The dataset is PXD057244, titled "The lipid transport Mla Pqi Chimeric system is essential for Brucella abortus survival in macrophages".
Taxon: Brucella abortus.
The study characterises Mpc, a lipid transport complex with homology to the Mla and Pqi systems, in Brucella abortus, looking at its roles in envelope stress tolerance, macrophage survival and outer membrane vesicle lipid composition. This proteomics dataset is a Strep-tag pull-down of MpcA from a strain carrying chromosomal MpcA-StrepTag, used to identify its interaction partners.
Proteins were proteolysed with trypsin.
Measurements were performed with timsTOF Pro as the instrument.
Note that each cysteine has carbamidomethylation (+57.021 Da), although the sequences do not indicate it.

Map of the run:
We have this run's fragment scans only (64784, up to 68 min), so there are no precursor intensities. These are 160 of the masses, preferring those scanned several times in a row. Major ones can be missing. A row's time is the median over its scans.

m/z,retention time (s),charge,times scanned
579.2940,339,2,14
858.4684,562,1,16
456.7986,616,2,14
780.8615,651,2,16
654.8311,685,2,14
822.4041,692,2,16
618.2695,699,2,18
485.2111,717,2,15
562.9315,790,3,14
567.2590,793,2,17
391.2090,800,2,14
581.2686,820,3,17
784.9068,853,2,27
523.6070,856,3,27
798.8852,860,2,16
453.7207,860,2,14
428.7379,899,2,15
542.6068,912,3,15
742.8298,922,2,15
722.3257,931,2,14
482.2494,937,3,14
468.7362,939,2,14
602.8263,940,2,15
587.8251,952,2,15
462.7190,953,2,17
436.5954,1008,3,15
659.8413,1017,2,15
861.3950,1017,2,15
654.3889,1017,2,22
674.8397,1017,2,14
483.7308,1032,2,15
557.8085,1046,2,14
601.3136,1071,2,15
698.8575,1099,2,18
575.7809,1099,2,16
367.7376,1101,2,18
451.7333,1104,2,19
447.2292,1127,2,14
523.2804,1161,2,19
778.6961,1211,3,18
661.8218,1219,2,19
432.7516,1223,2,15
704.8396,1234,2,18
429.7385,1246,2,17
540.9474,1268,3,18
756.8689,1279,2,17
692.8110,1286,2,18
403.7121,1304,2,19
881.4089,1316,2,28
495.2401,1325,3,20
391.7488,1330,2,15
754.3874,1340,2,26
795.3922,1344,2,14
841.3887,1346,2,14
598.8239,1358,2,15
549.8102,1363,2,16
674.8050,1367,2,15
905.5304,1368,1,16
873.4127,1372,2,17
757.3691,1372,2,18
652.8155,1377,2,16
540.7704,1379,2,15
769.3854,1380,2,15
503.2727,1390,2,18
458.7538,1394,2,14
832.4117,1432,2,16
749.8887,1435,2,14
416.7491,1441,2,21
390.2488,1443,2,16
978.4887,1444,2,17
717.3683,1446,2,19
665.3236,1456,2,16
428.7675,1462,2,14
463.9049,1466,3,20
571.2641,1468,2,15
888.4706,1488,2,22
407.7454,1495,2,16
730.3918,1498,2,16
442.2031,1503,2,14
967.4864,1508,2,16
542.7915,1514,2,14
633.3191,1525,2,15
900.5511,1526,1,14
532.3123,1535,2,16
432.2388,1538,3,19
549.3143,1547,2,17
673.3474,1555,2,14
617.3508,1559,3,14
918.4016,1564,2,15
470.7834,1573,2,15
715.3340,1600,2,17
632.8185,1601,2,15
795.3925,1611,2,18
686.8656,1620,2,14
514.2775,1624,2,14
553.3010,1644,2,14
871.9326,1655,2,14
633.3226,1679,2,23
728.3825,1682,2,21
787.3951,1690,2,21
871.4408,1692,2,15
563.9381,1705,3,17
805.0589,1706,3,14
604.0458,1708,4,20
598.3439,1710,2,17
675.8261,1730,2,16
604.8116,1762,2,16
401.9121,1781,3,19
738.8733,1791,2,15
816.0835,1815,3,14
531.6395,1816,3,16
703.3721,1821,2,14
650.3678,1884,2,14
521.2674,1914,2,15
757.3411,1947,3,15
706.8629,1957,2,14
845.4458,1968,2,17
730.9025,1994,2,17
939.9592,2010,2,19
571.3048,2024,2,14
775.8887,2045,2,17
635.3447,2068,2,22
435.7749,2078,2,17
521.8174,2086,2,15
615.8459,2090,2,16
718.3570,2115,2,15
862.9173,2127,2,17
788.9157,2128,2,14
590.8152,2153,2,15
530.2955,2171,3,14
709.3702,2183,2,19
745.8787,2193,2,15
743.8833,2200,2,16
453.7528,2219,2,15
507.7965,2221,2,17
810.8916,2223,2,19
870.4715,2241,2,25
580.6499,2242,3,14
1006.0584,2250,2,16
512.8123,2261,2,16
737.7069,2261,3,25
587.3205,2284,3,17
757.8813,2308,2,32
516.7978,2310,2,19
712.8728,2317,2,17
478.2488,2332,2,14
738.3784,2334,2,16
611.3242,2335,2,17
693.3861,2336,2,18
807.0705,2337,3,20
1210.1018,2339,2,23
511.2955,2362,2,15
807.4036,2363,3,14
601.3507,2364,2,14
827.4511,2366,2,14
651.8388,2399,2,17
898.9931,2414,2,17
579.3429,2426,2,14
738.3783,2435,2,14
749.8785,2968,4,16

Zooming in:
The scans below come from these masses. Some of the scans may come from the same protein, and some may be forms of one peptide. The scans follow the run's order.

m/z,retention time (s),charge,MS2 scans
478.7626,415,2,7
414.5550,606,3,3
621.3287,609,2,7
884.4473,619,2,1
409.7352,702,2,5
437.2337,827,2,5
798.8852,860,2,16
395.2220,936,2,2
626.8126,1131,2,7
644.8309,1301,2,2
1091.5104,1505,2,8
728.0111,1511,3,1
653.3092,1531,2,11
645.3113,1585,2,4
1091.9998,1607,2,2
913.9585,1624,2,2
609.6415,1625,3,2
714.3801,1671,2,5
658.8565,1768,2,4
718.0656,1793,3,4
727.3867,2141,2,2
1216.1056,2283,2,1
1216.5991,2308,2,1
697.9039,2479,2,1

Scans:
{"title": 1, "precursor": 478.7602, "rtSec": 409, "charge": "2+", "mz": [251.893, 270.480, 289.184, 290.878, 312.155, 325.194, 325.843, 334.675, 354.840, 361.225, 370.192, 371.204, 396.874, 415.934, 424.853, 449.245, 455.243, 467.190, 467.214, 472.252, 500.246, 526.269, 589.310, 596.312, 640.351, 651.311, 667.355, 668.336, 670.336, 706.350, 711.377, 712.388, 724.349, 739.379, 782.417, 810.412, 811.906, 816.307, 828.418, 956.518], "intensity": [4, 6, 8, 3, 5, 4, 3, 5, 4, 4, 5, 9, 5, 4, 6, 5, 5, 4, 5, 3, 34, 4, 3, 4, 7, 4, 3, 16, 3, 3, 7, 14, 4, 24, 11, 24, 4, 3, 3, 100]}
Match: RVDEPAAAK [0.98]
Identified fragments:
* 289.184 = y3
* 371.204 = b3
* 500.246 = b4
* 668.336 = b6
* 334.675 = b6++
* 739.379 = b7
* 370.192 = b7++
* 810.412 = b8
* 651.311 = b6-NH3
* 472.252 = a4
* 711.377 = a7
* 782.417 = a8
* 956.518 = p

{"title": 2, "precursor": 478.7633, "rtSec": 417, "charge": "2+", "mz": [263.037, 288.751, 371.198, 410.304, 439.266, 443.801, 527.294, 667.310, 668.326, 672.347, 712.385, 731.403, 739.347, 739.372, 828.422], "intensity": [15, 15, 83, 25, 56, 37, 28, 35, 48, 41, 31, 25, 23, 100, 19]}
The same precursor as scan 1 and at about the same time. Shared peaks include scan 1's b3, b6 and b7.
Match: RVDEPAAAK [0.90]
Identified fragments:
* 371.198 = b3
* 668.326 = b6
* 739.372 = b7

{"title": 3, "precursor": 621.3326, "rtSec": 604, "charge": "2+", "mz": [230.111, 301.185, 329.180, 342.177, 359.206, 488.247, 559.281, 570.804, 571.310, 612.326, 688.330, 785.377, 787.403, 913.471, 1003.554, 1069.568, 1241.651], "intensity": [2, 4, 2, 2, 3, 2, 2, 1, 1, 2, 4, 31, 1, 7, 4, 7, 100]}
Match: TAGVKPEAESPR [0.99]
Identified fragments:
* 359.206 = y3
* 488.247 = y4
* 559.281 = y5
* 688.330 = y6
* 785.377 = y7
* 913.471 = y8
* 1069.568 = y10
* 570.804 = y11++
* 230.111 = b3
* 329.180 = b4
* 342.177 = y3-NH3
* 301.185 = a4
* 612.326 = p-H2O++
* 1241.651 = p
* 571.310 = y11++ isotope

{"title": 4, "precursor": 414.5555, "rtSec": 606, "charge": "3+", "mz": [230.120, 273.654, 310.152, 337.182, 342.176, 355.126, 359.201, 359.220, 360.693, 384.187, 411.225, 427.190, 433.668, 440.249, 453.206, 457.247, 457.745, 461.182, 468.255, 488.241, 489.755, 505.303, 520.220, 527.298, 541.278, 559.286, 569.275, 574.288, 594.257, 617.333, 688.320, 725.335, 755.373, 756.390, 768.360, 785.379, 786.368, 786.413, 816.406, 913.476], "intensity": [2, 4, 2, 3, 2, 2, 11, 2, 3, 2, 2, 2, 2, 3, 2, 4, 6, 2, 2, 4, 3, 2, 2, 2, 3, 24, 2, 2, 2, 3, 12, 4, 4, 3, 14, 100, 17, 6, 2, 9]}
The same neutral mass as scan 3, in a different charge state and at about the same time. Shared peaks include that scan's y3, y4, y5, y6, y7 and y8.
Match: TAGVKPEAESPR [0.99]
Identified fragments:
* 359.201 = y3
* 488.241 = y4
* 559.286 = y5
* 688.320 = y6
* 785.379 = y7
* 913.476 = y8
* 457.247 = y8++
* 342.176 = y3-NH3
* 541.278 = y5-H2O
* 768.360 = y7-NH3
* 384.187 = y7-H2O++
* 440.249 = b5-NH3

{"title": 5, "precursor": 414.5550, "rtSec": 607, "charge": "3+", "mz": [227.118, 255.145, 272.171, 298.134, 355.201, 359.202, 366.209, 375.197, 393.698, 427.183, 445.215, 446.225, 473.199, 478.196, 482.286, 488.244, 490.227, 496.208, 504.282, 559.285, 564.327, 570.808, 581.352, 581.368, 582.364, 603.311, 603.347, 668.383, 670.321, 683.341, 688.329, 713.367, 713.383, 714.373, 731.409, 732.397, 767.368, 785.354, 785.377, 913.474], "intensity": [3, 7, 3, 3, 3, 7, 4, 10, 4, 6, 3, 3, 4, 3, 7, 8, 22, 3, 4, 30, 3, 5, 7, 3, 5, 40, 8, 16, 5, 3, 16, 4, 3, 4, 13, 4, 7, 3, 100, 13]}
Same precursor as scan 4 and at about the same time. Shared peaks include that scan's y3, y4, y5, y6, y7 and y8.
Match: TAGVKPEAESPR [0.99]
Identified fragments:
* 272.171 = y2
* 359.202 = y3
* 488.244 = y4
* 559.285 = y5
* 688.329 = y6
* 785.377 = y7
* 913.474 = y8
* 570.808 = y11++
* 255.145 = y2-NH3
* 670.321 = y6-H2O
* 767.368 = y7-H2O
* 427.183 = internal PEAE

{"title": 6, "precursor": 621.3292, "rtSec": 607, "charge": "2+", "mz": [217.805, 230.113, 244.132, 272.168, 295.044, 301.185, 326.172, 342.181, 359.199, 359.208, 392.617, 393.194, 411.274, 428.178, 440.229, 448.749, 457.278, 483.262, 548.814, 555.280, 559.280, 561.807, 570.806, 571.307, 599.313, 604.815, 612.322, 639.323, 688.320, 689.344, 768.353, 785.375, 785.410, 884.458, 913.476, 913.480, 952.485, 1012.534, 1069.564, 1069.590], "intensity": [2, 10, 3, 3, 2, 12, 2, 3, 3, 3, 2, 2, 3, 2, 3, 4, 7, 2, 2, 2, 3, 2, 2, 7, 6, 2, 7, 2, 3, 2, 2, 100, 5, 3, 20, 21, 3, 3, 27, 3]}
Same neutral mass as scan 5, in a different charge state and at about the same time. Shared peaks include scan 5's y2, y3, y5, y6, y7, y8 and y11++.
Match: TAGVKPEAESPR [0.99]
Identified fragments:
* 272.168 = y2
* 359.199 = y3
* 559.280 = y5
* 688.320 = y6
* 785.375 = y7
* 393.194 = y7++
* 913.476 = y8
* 1012.534 = y9
* 1069.564 = y10
* 570.806 = y11++
* 230.113 = b3
* 457.278 = b5
* 342.181 = y3-NH3
* 768.353 = y7-NH3
* 561.807 = y11-H2O++
* 952.485 = b10-H2O
* 612.322 = p-H2O++

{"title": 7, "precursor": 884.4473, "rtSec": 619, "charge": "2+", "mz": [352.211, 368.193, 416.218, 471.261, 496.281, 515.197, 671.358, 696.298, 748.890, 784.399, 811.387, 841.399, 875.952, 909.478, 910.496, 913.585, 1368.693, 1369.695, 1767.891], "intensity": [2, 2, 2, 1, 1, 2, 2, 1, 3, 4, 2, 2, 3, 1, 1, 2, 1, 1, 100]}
Match: AEAKPAAQAAPASSTGPDK [0.90]
Identified fragments:
* 416.218 = y4
* 1368.693 = y15
* 748.890 = y16++
* 784.399 = y17++
* 909.478 = b10
* 811.387 = b18++
* 841.399 = y9-H2O
* 1767.891 = p
* 1369.695 = y15 isotope

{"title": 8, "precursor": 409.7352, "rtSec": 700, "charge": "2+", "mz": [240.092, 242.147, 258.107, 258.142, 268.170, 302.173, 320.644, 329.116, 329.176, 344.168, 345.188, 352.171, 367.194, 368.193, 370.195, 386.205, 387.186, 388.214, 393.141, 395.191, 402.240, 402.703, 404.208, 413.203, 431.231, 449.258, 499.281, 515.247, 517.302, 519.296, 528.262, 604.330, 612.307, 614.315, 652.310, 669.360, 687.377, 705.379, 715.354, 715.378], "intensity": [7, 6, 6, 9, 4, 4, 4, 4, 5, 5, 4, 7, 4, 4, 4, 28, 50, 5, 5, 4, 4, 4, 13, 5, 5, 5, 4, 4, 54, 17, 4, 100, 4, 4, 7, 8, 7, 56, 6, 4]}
Match: LTSLQEK [0.95]
Identified fragments:
* 404.208 = y3
* 517.302 = y4
* 604.330 = y5
* 705.379 = y6
* 302.173 = b3
* 258.142 = y2-H2O
* 386.205 = y3-H2O
* 387.186 = y3-NH3
* 499.281 = y4-H2O
* 687.377 = y6-H2O
* 258.107 = internal QE

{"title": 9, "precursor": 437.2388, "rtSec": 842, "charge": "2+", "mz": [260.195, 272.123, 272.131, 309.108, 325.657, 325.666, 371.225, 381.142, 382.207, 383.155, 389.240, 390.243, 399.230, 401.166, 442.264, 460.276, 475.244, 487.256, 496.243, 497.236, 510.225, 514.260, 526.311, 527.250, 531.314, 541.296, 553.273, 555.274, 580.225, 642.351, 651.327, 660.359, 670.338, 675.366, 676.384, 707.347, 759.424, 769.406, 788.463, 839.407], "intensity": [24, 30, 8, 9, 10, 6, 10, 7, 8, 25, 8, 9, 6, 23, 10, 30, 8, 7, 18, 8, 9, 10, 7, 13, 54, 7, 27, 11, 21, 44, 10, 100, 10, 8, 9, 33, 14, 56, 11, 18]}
Match: NVEAAEIK [0.99]
Identified fragments:
* 260.195 = y2
* 389.240 = y3
* 460.276 = y4
* 531.314 = y5
* 660.359 = y6
* 759.424 = y7
* 371.225 = y3-H2O
* 442.264 = y4-H2O
* 642.351 = y6-H2O
* 272.123 = internal EAA
* 401.166 = internal EAAE

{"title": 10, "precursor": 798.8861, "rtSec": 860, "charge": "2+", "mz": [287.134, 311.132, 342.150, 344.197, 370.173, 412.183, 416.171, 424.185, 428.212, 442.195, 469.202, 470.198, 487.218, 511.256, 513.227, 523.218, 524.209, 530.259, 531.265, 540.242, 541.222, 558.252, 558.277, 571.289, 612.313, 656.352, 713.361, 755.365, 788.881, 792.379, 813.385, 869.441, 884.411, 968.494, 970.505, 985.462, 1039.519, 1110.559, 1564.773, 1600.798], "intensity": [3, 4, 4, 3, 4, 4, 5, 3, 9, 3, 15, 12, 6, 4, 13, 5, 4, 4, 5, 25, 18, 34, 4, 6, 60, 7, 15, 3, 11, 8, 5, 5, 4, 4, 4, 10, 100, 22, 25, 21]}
Match: ETANAAPSAATPPADGR [0.90]
Identified fragments:
* 612.313 = y6
* 713.361 = y7
* 428.212 = y9++
* 1039.519 = y11
* 1110.559 = y12
* 416.171 = b4
* 487.218 = b5
* 558.252 = b6
* 813.385 = b9
* 884.411 = b10
* 985.462 = b11
* 511.256 = y11-H2O++
* 469.202 = b5-H2O
* 540.242 = b6-H2O
* 541.222 = b6-NH3
* 530.259 = a6
* 287.134 = internal TAN

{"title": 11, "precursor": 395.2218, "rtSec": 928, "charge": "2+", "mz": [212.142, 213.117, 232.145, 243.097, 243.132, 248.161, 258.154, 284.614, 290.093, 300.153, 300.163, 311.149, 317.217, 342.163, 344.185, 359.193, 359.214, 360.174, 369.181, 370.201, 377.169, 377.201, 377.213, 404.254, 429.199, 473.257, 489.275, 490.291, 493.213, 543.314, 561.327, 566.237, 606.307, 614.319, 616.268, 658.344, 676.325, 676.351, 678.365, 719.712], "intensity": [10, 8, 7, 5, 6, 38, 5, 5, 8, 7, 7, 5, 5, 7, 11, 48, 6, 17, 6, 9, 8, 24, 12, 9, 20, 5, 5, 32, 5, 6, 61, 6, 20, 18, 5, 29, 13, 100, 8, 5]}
Match: LDALETK [0.99]
Identified fragments:
* 248.161 = y2
* 377.201 = y3
* 490.291 = y4
* 561.327 = y5
* 676.351 = y6
* 300.153 = b3
* 359.193 = y3-H2O
* 360.174 = y3-NH3
* 473.257 = y4-NH3
* 543.314 = y5-H2O
* 658.344 = y6-H2O
* 243.132 = internal LE
* 429.199 = internal DALE

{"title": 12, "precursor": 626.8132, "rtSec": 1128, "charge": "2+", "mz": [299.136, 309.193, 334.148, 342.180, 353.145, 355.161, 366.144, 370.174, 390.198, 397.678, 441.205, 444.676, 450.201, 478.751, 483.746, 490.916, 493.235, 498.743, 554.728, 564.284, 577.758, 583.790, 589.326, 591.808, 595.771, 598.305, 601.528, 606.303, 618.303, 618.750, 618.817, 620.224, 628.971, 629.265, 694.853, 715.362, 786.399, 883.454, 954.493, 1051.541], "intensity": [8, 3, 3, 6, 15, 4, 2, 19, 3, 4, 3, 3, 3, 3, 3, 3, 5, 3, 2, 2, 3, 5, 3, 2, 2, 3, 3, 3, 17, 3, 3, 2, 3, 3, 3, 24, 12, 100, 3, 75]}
Match: SNPAPAPLDDAGK [0.99]
Identified fragments:
* 390.198 = y4
* 715.362 = y7
* 786.399 = y8
* 883.454 = y9
* 954.493 = y10
* 1051.541 = y11
* 299.136 = b3
* 370.174 = b4
* 353.145 = b4-NH3
* 450.201 = b5-NH3
* 342.180 = a4

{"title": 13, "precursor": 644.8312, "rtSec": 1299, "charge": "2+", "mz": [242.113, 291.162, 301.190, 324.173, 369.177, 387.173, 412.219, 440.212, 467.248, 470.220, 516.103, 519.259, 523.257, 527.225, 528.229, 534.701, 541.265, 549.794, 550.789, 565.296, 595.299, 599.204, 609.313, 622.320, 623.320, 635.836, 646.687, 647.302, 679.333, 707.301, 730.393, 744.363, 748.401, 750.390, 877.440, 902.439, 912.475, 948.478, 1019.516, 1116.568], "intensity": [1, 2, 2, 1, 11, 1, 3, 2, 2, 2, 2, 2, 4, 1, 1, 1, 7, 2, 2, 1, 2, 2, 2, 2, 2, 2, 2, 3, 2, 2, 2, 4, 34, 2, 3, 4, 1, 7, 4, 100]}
Match: ATPAAEPVGGFSGK [0.99]
Identified fragments:
* 748.401 = y8
* 877.440 = y9
* 948.478 = y10
* 1019.516 = y11
* 1116.568 = y12
* 609.313 = y13++
* 412.219 = b5
* 541.265 = b6
* 730.393 = y8-H2O
* 523.257 = b6-H2O
* 369.177 = internal PAAE
* 565.296 = internal PAAEPV

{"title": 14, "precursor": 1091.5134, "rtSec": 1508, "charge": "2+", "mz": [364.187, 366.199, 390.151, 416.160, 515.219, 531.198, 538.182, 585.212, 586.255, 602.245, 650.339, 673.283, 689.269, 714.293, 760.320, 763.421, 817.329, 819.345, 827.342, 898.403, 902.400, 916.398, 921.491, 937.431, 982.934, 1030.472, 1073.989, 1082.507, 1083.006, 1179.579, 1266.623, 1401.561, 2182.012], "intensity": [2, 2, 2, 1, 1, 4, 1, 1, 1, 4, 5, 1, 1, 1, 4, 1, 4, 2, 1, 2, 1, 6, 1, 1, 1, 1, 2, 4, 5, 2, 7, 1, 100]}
Match: SQADEASAGVSGNSGTISSLESK [0.90]
Identified fragments:
* 650.339 = y6
* 763.421 = y7
* 921.491 = y9
* 1179.579 = y12
* 1266.623 = y13
* 531.198 = b5
* 602.245 = b6
* 689.269 = b7
* 760.320 = b8
* 817.329 = b9
* 916.398 = b10
* 585.212 = b6-NH3
* 898.403 = b10-H2O
* 1401.561 = b16-H2O
* 1082.507 = p-H2O++
* 1083.006 = p-NH3++
* 2182.012 = p

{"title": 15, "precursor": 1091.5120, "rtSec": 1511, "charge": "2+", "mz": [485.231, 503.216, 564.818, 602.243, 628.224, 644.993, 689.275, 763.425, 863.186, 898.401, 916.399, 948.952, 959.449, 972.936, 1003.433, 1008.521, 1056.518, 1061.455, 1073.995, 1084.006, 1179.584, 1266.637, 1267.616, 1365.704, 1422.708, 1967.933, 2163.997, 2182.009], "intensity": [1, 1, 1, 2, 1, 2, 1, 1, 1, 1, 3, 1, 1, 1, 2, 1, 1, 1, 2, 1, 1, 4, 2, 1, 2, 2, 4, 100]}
Same precursor as scan 14 and at about the same time. The peaks in common include that scan's b6, b7, b10, y7 and y12.
Match: SQADEASAGVSGNSGTISSLESK [0.90]
Identified fragments:
* 763.425 = y7
* 1008.521 = y10
* 1179.584 = y12
* 1422.708 = y15
* 602.243 = b6
* 689.275 = b7
* 916.399 = b10
* 1003.433 = b11
* 898.401 = b10-H2O
* 2182.009 = p

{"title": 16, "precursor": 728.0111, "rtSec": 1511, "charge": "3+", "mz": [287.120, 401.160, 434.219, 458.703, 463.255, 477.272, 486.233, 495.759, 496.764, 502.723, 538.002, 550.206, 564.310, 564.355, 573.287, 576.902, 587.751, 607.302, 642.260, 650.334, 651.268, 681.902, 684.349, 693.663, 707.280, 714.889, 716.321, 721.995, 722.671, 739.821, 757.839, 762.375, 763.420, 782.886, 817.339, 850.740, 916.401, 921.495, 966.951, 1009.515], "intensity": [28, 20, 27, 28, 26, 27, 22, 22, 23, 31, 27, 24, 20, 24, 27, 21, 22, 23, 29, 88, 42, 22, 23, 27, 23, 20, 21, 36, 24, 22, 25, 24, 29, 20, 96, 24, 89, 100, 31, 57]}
Same neutral mass as scan 14, in a different charge state and at about the same time. Recurring here: scan 14's b9, b10, y6, y7 and y9.
Match: SQADEASAGVSGNSGTISSLESK [0.60]
Identified fragments:
* 650.334 = y6
* 763.420 = y7
* 921.495 = y9
* 817.339 = b9
* 916.401 = b10
* 495.759 = y10-H2O++
* 721.995 = p-H2O+++

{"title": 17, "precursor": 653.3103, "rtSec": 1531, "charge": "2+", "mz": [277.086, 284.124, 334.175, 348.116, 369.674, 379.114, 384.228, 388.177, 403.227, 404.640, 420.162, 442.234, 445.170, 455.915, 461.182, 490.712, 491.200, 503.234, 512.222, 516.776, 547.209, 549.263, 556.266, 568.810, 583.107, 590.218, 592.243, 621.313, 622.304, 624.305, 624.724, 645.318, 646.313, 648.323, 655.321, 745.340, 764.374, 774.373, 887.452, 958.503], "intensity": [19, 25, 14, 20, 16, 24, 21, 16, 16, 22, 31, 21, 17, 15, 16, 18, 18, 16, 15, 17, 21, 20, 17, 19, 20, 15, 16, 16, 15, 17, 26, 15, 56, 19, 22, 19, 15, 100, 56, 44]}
Match: M(ox)EAALQAGDLDR [0.99]
Identified fragments:
* 403.227 = y3
* 646.313 = y6
* 774.373 = y7
* 887.452 = y8
* 958.503 = y9
* 277.086 = b2
* 348.116 = b3
* 284.124 = b3-CH4SO

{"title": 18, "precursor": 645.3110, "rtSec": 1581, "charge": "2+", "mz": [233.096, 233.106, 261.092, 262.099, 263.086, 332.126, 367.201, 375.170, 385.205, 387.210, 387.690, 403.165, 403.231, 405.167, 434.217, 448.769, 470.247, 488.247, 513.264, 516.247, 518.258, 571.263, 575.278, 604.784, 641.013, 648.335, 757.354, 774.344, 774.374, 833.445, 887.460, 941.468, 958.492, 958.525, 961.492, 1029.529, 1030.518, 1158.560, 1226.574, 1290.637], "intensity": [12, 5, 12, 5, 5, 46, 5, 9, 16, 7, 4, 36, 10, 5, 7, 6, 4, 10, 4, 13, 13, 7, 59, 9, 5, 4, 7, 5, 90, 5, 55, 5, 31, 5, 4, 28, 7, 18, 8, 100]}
Relative to scan 17, this peptide measures about 16.00 Da lighter. Recurring here: that scan's y3, y7, y8 and y9. Moved by the same mass: scan 17's b2 to 261.092, b3 to 332.126.
Match: MEAALQAGDLDR [0.99]
Identified fragments:
* 403.231 = y3
* 518.258 = y4
* 575.278 = y5
* 774.374 = y7
* 387.690 = y7++
* 887.460 = y8
* 958.492 = y9
* 1029.529 = y10
* 1158.560 = y11
* 261.092 = b2
* 332.126 = b3
* 403.165 = b4
* 516.247 = b5
* 757.354 = y7-NH3
* 941.468 = y9-NH3
* 233.096 = a2
* 375.170 = a4
* 385.205 = internal EAAL

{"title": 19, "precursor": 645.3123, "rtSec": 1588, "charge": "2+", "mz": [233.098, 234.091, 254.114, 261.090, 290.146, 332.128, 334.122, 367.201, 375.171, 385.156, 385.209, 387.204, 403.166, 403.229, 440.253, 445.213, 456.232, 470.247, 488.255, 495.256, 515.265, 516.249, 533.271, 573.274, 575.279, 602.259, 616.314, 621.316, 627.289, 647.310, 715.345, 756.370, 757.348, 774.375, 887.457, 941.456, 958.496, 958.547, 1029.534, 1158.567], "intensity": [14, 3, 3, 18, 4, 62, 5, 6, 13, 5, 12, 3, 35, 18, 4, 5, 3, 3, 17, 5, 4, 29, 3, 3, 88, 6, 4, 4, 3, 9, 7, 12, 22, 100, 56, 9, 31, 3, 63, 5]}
Same precursor as scan 18 and at about the same time. The peaks in common include scan 18's b5, y3, y5, y7, y8, y9, y10 and y11.
Match: MEAALQAGDLDR [0.99]
Identified fragments:
* 290.146 = y2
* 403.229 = y3
* 575.279 = y5
* 774.375 = y7
* 887.457 = y8
* 958.496 = y9
* 1029.534 = y10
* 515.265 = y10++
* 1158.567 = y11
* 261.090 = b2
* 332.128 = b3
* 403.166 = b4
* 516.249 = b5
* 715.345 = b7
* 756.370 = y7-H2O
* 757.348 = y7-NH3
* 385.156 = b4-H2O
* 233.098 = a2
* 375.171 = a4
* 488.255 = a5
* 385.209 = internal EAAL

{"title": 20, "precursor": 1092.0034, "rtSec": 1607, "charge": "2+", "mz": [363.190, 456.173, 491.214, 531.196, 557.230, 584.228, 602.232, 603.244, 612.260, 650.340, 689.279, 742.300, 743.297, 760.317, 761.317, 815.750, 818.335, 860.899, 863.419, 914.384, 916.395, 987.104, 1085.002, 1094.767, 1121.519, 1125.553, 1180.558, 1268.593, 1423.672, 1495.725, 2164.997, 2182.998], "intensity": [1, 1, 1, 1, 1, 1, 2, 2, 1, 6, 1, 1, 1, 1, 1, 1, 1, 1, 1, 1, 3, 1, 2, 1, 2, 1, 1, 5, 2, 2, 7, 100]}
Against scan 14, the neutral mass is about 0.98 Da heavier. Recurring here: that scan's b5, b6, b7, b8, b10 and y6. Shifted by that mass: scan 14's y12 to 1180.558.
Match: SQADEASAGVSGN(deam)SGTISSLESK [0.80]
Identified fragments:
* 363.190 = y3
* 650.340 = y6
* 1180.558 = y12
* 1423.672 = y15
* 531.196 = b5
* 602.232 = b6
* 689.279 = b7
* 760.317 = b8
* 916.395 = b10
* 584.228 = b6-H2O
* 742.300 = b8-H2O
* 743.297 = b8-NH3

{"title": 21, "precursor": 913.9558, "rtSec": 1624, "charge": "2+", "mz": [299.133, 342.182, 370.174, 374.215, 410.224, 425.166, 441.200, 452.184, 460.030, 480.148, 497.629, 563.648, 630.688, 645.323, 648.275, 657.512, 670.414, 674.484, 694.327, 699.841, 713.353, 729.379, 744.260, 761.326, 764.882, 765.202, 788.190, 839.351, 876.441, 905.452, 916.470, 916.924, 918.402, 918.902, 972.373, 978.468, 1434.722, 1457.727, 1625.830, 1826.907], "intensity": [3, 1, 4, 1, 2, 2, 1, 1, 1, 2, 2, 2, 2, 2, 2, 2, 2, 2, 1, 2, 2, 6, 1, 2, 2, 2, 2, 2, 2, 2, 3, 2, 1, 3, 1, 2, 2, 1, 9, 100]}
Against scan 12, this peptide measures about 574.29 Da heavier. The peaks in common include that scan's b3 and b4. Shifted by that mass: that scan's y9 to 1457.727 (y14 here), y11 to 1625.830 (y16 here).
Match: SNPAPAPLDDAGKAEFAR [0.90]
Identified fragments:
* 645.323 = y12++
* 1457.727 = y14
* 729.379 = y14++
* 764.882 = y15++
* 1625.830 = y16
* 299.133 = b3
* 370.174 = b4
* 978.468 = b10
* 905.452 = p-NH3++
* 1826.907 = p

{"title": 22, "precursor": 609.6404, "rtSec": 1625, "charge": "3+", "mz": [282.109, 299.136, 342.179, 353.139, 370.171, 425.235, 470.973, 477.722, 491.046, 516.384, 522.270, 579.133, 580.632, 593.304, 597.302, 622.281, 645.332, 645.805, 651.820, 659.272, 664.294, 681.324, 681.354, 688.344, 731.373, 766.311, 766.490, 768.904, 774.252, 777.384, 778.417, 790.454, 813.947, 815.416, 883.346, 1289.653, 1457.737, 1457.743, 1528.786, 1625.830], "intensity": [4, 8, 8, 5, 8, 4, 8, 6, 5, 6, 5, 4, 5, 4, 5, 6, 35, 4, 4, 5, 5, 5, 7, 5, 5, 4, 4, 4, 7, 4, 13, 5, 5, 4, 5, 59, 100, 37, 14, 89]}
The same neutral mass as scan 21, in a different charge state and at about the same time. Recurring here: scan 21's b3, b4, y12++, y14 and y16.
Match: SNPAPAPLDDAGKAEFAR [0.90]
Identified fragments:
* 522.270 = y4
* 593.304 = y5
* 778.417 = y7
* 425.235 = y8++
* 1289.653 = y12
* 645.332 = y12++
* 1457.737 = y14
* 1528.786 = y15
* 1625.830 = y16
* 580.632 = y17+++
* 299.136 = b3
* 370.171 = b4
* 282.109 = b3-NH3
* 353.139 = b4-NH3
* 731.373 = b8-NH3
* 342.179 = a4

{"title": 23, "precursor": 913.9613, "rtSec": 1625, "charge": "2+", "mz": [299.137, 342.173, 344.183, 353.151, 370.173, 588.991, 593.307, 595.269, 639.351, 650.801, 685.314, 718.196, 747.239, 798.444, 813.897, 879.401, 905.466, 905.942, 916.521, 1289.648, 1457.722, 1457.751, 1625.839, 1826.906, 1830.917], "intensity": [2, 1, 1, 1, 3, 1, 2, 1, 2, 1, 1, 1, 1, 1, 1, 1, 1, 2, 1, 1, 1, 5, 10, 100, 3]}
Same neutral mass as scan 22, in a different charge state and at about the same time. The peaks in common include that scan's b3, b4, y5, y12, y14 and y16.
Match: SNPAPAPLDDAGKAEFAR [0.90]
Identified fragments:
* 593.307 = y5
* 1289.648 = y12
* 1457.751 = y14
* 1625.839 = y16
* 299.137 = b3
* 370.173 = b4
* 353.151 = b4-NH3
* 1826.906 = p

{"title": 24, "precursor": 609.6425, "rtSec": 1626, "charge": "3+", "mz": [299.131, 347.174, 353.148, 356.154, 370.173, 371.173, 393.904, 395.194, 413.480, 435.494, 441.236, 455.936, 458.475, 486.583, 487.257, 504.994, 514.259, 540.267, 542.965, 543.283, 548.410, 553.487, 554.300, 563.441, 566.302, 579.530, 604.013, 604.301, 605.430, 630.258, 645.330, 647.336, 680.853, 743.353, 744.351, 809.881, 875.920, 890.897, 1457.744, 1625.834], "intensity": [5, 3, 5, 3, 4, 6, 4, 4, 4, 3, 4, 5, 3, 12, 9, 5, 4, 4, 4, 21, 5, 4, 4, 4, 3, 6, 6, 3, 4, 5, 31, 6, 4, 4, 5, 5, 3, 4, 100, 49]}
The same neutral mass as scan 23, in a different charge state and at about the same time. Shared peaks include scan 23's b4, y14 and y16.
Match: SNPAPAPLDDAGKAEFAR [0.90]
Identified fragments:
* 540.267 = y10++
* 645.330 = y12++
* 680.853 = y13++
* 1457.744 = y14
* 1625.834 = y16
* 370.173 = b4
* 353.148 = b4-NH3

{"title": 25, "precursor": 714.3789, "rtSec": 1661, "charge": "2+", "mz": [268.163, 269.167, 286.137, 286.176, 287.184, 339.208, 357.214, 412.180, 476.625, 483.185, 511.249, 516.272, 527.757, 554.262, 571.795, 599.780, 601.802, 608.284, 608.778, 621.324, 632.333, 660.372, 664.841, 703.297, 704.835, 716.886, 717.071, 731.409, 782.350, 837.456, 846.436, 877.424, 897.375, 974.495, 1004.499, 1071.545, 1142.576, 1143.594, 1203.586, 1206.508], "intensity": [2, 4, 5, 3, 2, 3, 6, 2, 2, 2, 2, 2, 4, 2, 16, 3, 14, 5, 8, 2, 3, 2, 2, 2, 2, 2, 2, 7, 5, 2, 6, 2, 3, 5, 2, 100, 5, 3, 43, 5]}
Match: VSVAPQDASVEGLR [0.99]
Identified fragments:
* 660.372 = y6
* 731.409 = y7
* 846.436 = y8
* 974.495 = y9
* 1071.545 = y10
* 1142.576 = y11
* 571.795 = y11++
* 621.324 = y12++
* 664.841 = y13++
* 286.176 = b3
* 357.214 = b4
* 527.757 = y10-NH3++
* 268.163 = b3-H2O
* 339.208 = b4-H2O

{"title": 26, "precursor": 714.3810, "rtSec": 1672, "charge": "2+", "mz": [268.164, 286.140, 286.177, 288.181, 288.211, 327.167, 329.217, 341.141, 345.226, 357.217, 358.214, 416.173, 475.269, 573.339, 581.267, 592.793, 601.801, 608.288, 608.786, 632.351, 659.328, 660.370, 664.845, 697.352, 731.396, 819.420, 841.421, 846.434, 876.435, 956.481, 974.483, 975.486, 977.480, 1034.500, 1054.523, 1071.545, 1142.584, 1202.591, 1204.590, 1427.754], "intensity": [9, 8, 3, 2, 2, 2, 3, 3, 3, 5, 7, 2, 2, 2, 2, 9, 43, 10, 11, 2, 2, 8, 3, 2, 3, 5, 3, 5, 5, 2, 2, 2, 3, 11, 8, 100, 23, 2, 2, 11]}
Same precursor as scan 25 and at about the same time. Recurring here: scan 25's b3, b4, y6, y8, y10, y11 and y13++.
Match: VSVAPQDASVEGLR [0.99]
Identified fragments:
* 345.226 = y3
* 573.339 = y5
* 660.370 = y6
* 846.434 = y8
* 1071.545 = y10
* 1142.584 = y11
* 664.845 = y13++
* 286.177 = b3
* 357.217 = b4
* 697.352 = b7
* 956.481 = y9-H2O
* 1054.523 = y10-NH3
* 268.164 = b3-H2O
* 329.217 = a4
* 1427.754 = p
* 286.140 = internal VEG

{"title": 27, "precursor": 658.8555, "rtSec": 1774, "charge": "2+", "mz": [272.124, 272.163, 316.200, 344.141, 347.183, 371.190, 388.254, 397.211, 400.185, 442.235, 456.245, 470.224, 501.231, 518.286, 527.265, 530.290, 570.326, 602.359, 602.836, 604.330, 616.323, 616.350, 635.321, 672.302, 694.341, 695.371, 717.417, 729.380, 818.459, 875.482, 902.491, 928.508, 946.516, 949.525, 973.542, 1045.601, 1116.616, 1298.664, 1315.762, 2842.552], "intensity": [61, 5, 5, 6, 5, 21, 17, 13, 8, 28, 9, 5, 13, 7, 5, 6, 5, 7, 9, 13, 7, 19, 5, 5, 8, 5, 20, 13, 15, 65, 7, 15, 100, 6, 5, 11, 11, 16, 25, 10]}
Match: AEAVAGTLSELQK [0.99]
Identified fragments:
* 388.254 = y3
* 604.330 = y5
* 717.417 = y6
* 818.459 = y7
* 875.482 = y8
* 946.516 = y9
* 1045.601 = y10
* 1116.616 = y11
* 272.124 = b3
* 371.190 = b4
* 442.235 = b5
* 928.508 = y9-H2O
* 695.371 = b8-H2O
* 272.163 = internal GTL

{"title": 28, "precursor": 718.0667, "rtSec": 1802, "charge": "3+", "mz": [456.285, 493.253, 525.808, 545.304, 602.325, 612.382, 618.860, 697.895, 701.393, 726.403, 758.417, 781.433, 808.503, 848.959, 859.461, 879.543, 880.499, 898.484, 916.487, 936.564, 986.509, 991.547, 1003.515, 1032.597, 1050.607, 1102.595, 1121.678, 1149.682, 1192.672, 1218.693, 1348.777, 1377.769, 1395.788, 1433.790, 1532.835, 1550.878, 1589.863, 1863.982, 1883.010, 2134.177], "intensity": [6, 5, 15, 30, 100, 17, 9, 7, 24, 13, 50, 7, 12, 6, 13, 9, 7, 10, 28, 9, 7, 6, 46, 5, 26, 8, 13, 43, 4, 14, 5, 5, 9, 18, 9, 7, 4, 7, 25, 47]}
Match: GLVSVRPVAGNVSGTGVGPTTAR [0.99]
Identified fragments:
* 545.304 = y5
* 602.325 = y6
* 701.393 = y7
* 758.417 = y8
* 859.461 = y9
* 916.487 = y10
* 1003.515 = y11
* 1102.595 = y12
* 848.959 = y18++
* 898.484 = y19++
* 1883.010 = y20
* 991.547 = y21++
* 456.285 = b5
* 612.382 = b6
* 808.503 = b8
* 879.543 = b9
* 936.564 = b10
* 1050.607 = b11
* 525.808 = b11++
* 1149.682 = b12
* 618.860 = b13++
* 697.895 = b15++
* 726.403 = b16++
* 1550.878 = b17
* 493.253 = y11-H2O++
* 1032.597 = b11-H2O
* 1218.693 = b13-H2O
* 1377.769 = b15-NH3
* 1433.790 = b16-H2O
* 1532.835 = b17-H2O
* 1589.863 = b18-H2O
* 1121.678 = a12

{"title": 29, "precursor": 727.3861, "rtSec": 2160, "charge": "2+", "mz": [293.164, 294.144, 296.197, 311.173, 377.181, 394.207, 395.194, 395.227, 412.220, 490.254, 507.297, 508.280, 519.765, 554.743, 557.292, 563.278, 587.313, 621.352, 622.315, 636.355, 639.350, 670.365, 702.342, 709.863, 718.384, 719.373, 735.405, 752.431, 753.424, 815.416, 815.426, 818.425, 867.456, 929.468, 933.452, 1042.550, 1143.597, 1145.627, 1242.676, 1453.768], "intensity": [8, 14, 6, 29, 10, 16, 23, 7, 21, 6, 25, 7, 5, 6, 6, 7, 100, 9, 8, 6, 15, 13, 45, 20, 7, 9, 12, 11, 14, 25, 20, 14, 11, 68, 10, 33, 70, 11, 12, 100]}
Match: NPVTINLDPSEVR [0.99]
Identified fragments:
* 490.254 = y4
* 587.313 = y5
* 702.342 = y6
* 815.426 = y7
* 929.468 = y8
* 1042.550 = y9
* 1143.597 = y10
* 1242.676 = y11
* 670.365 = y12++
* 311.173 = b3
* 412.220 = b4
* 639.350 = b6
* 752.431 = b7
* 867.456 = b8
* 293.164 = b3-H2O
* 294.144 = b3-NH3
* 394.207 = b4-H2O
* 395.194 = b4-NH3
* 507.297 = b5-H2O
* 508.280 = b5-NH3
* 622.315 = b6-NH3
* 735.405 = b7-NH3
* 718.384 = p-H2O++
* 1453.768 = p

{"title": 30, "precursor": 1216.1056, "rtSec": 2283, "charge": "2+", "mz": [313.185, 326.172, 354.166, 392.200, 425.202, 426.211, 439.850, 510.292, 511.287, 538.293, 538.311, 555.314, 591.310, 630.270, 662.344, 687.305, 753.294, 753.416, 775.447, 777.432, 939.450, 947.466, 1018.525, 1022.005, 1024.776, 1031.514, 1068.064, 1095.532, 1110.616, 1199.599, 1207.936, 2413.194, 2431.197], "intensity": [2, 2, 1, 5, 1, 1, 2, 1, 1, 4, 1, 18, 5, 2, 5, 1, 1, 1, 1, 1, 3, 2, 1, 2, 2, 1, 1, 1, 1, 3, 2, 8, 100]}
Match: QIEALPTTSENGTAAGDIASLSER [0.90]
Identified fragments:
* 591.310 = y5
* 662.344 = y6
* 1018.525 = y10
* 1095.532 = y22++
* 555.314 = b5
* 753.416 = b7
* 1022.005 = y21-H2O++
* 354.166 = b3-NH3
* 425.202 = b4-NH3
* 538.293 = b5-NH3
* 2431.197 = p
* 630.270 = internal PTTSEN

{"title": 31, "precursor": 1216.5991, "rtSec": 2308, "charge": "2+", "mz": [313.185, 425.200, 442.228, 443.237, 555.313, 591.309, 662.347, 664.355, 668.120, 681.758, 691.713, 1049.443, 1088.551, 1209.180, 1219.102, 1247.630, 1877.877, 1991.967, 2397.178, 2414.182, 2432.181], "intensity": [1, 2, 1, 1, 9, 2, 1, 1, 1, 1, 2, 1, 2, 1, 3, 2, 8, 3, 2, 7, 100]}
Against scan 30, the neutral mass is about 0.99 Da heavier. Recurring here: scan 30's b5, y5 and y6.
Match: QIEALPTTSEN(deam)GTAAGDIASLSER [0.50]
Identified fragments:
* 591.309 = y5
* 662.347 = y6
* 1247.630 = y13
* 1877.877 = y19
* 442.228 = b4
* 555.313 = b5
* 425.200 = b4-NH3
* 2432.181 = p

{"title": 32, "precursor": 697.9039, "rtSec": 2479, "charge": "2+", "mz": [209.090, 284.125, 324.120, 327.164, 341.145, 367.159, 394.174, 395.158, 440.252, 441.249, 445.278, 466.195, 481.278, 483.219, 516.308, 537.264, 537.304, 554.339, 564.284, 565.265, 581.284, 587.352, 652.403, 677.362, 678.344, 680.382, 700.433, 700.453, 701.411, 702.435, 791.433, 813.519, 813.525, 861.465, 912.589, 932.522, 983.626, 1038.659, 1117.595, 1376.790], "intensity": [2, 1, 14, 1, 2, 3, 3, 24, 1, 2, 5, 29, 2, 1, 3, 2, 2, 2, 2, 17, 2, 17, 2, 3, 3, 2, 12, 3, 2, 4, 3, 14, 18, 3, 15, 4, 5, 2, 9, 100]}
Match: QPDAAVLIAANALK [0.99]
Identified fragments:
* 445.278 = y4
* 516.308 = y5
* 587.352 = y6
* 700.433 = y7
* 813.519 = y8
* 912.589 = y9
* 983.626 = y10
* 341.145 = b3
* 483.219 = b5
* 209.090 = b2-NH3
* 324.120 = b3-NH3
* 394.174 = b4-H2O
* 395.158 = b4-NH3
* 466.195 = b5-NH3
* 564.284 = b6-H2O
* 565.265 = b6-NH3
* 677.362 = b7-H2O
* 678.344 = b7-NH3
* 791.433 = b8-NH3
* 932.522 = b10-H2O
* 1117.595 = b12-H2O
* 284.125 = internal PDA

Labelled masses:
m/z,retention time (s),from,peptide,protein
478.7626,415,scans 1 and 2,RVDEPAAAK,Phage-related protein (Q57B10)
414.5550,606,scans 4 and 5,TAGVKPEAESPR,Phage-related protein (Q57B10)
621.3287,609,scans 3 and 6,TAGVKPEAESPR,Phage-related protein (Q57B10)
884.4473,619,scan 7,AEAKPAAQAAPASSTGPDK,Phage-related protein (Q57B10)
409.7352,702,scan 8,LTSLQEK,Phage-related protein (Q57B10)
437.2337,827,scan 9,NVEAAEIK,Phage-related protein (Q57B10)
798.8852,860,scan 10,ETANAAPSAATPPADGR,Phage-related protein (Q57B10)
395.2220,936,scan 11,LDALETK,Phage-related protein (Q57B10)
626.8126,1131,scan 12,SNPAPAPLDDAGK,Phage-related protein (Q57B10)
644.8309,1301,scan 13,ATPAAEPVGGFSGK,Phage-related protein (Q57B10)
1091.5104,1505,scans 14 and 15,SQADEASAGVSGNSGTISSLESK,Phage-related protein (Q57B10)
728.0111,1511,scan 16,SQADEASAGVSGNSGTISSLESK (uncertain),"Phage-related protein (Q57B10), if the peptide is right"
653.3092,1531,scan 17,M(ox)EAALQAGDLDR,Phage-related protein (Q57B10)
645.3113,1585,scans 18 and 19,MEAALQAGDLDR,Phage-related protein (Q57B10)
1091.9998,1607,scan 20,SQADEASAGVSGN(deam)SGTISSLESK (uncertain),"Phage-related protein (Q57B10), if the peptide is right"
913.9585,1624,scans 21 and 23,SNPAPAPLDDAGKAEFAR,Phage-related protein (Q57B10)
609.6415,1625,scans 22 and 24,SNPAPAPLDDAGKAEFAR,Phage-related protein (Q57B10)
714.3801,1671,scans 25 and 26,VSVAPQDASVEGLR,Phage-related protein (Q57B10)
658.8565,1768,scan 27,AEAVAGTLSELQK,Phage-related protein (Q57B10)
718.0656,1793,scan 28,GLVSVRPVAGNVSGTGVGPTTAR,Phage-related protein (Q57B10)
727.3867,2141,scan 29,NPVTINLDPSEVR,Phage-related protein (Q57B10)
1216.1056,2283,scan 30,QIEALPTTSENGTAAGDIASLSER,Phage-related protein (Q57B10)
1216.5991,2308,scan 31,QIEALPTTSEN(deam)GTAAGDIASLSER (uncertain),"Phage-related protein (Q57B10), if the peptide is right"
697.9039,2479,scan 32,QPDAAVLIAANALK,Phage-related protein (Q57B10)

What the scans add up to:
- Scans 1, 2, 3, 4, 5, 6, 7, 8, 9, 10, 11, 12, 13, 14, 15, 17, 18, 19, 21, 22, 23, 24, 25, 26, 27, 28, 29, 30 and 32: 18 peptides of Phage-related protein (BruAb1_1862, Q57B10). These scans cover residues 15-69, 73-101, 156-173, 177-228, 234-263, 270-283, 300-313 and 360-394 of its 458 residues. Scans 16, 20 and 31 may belong here too.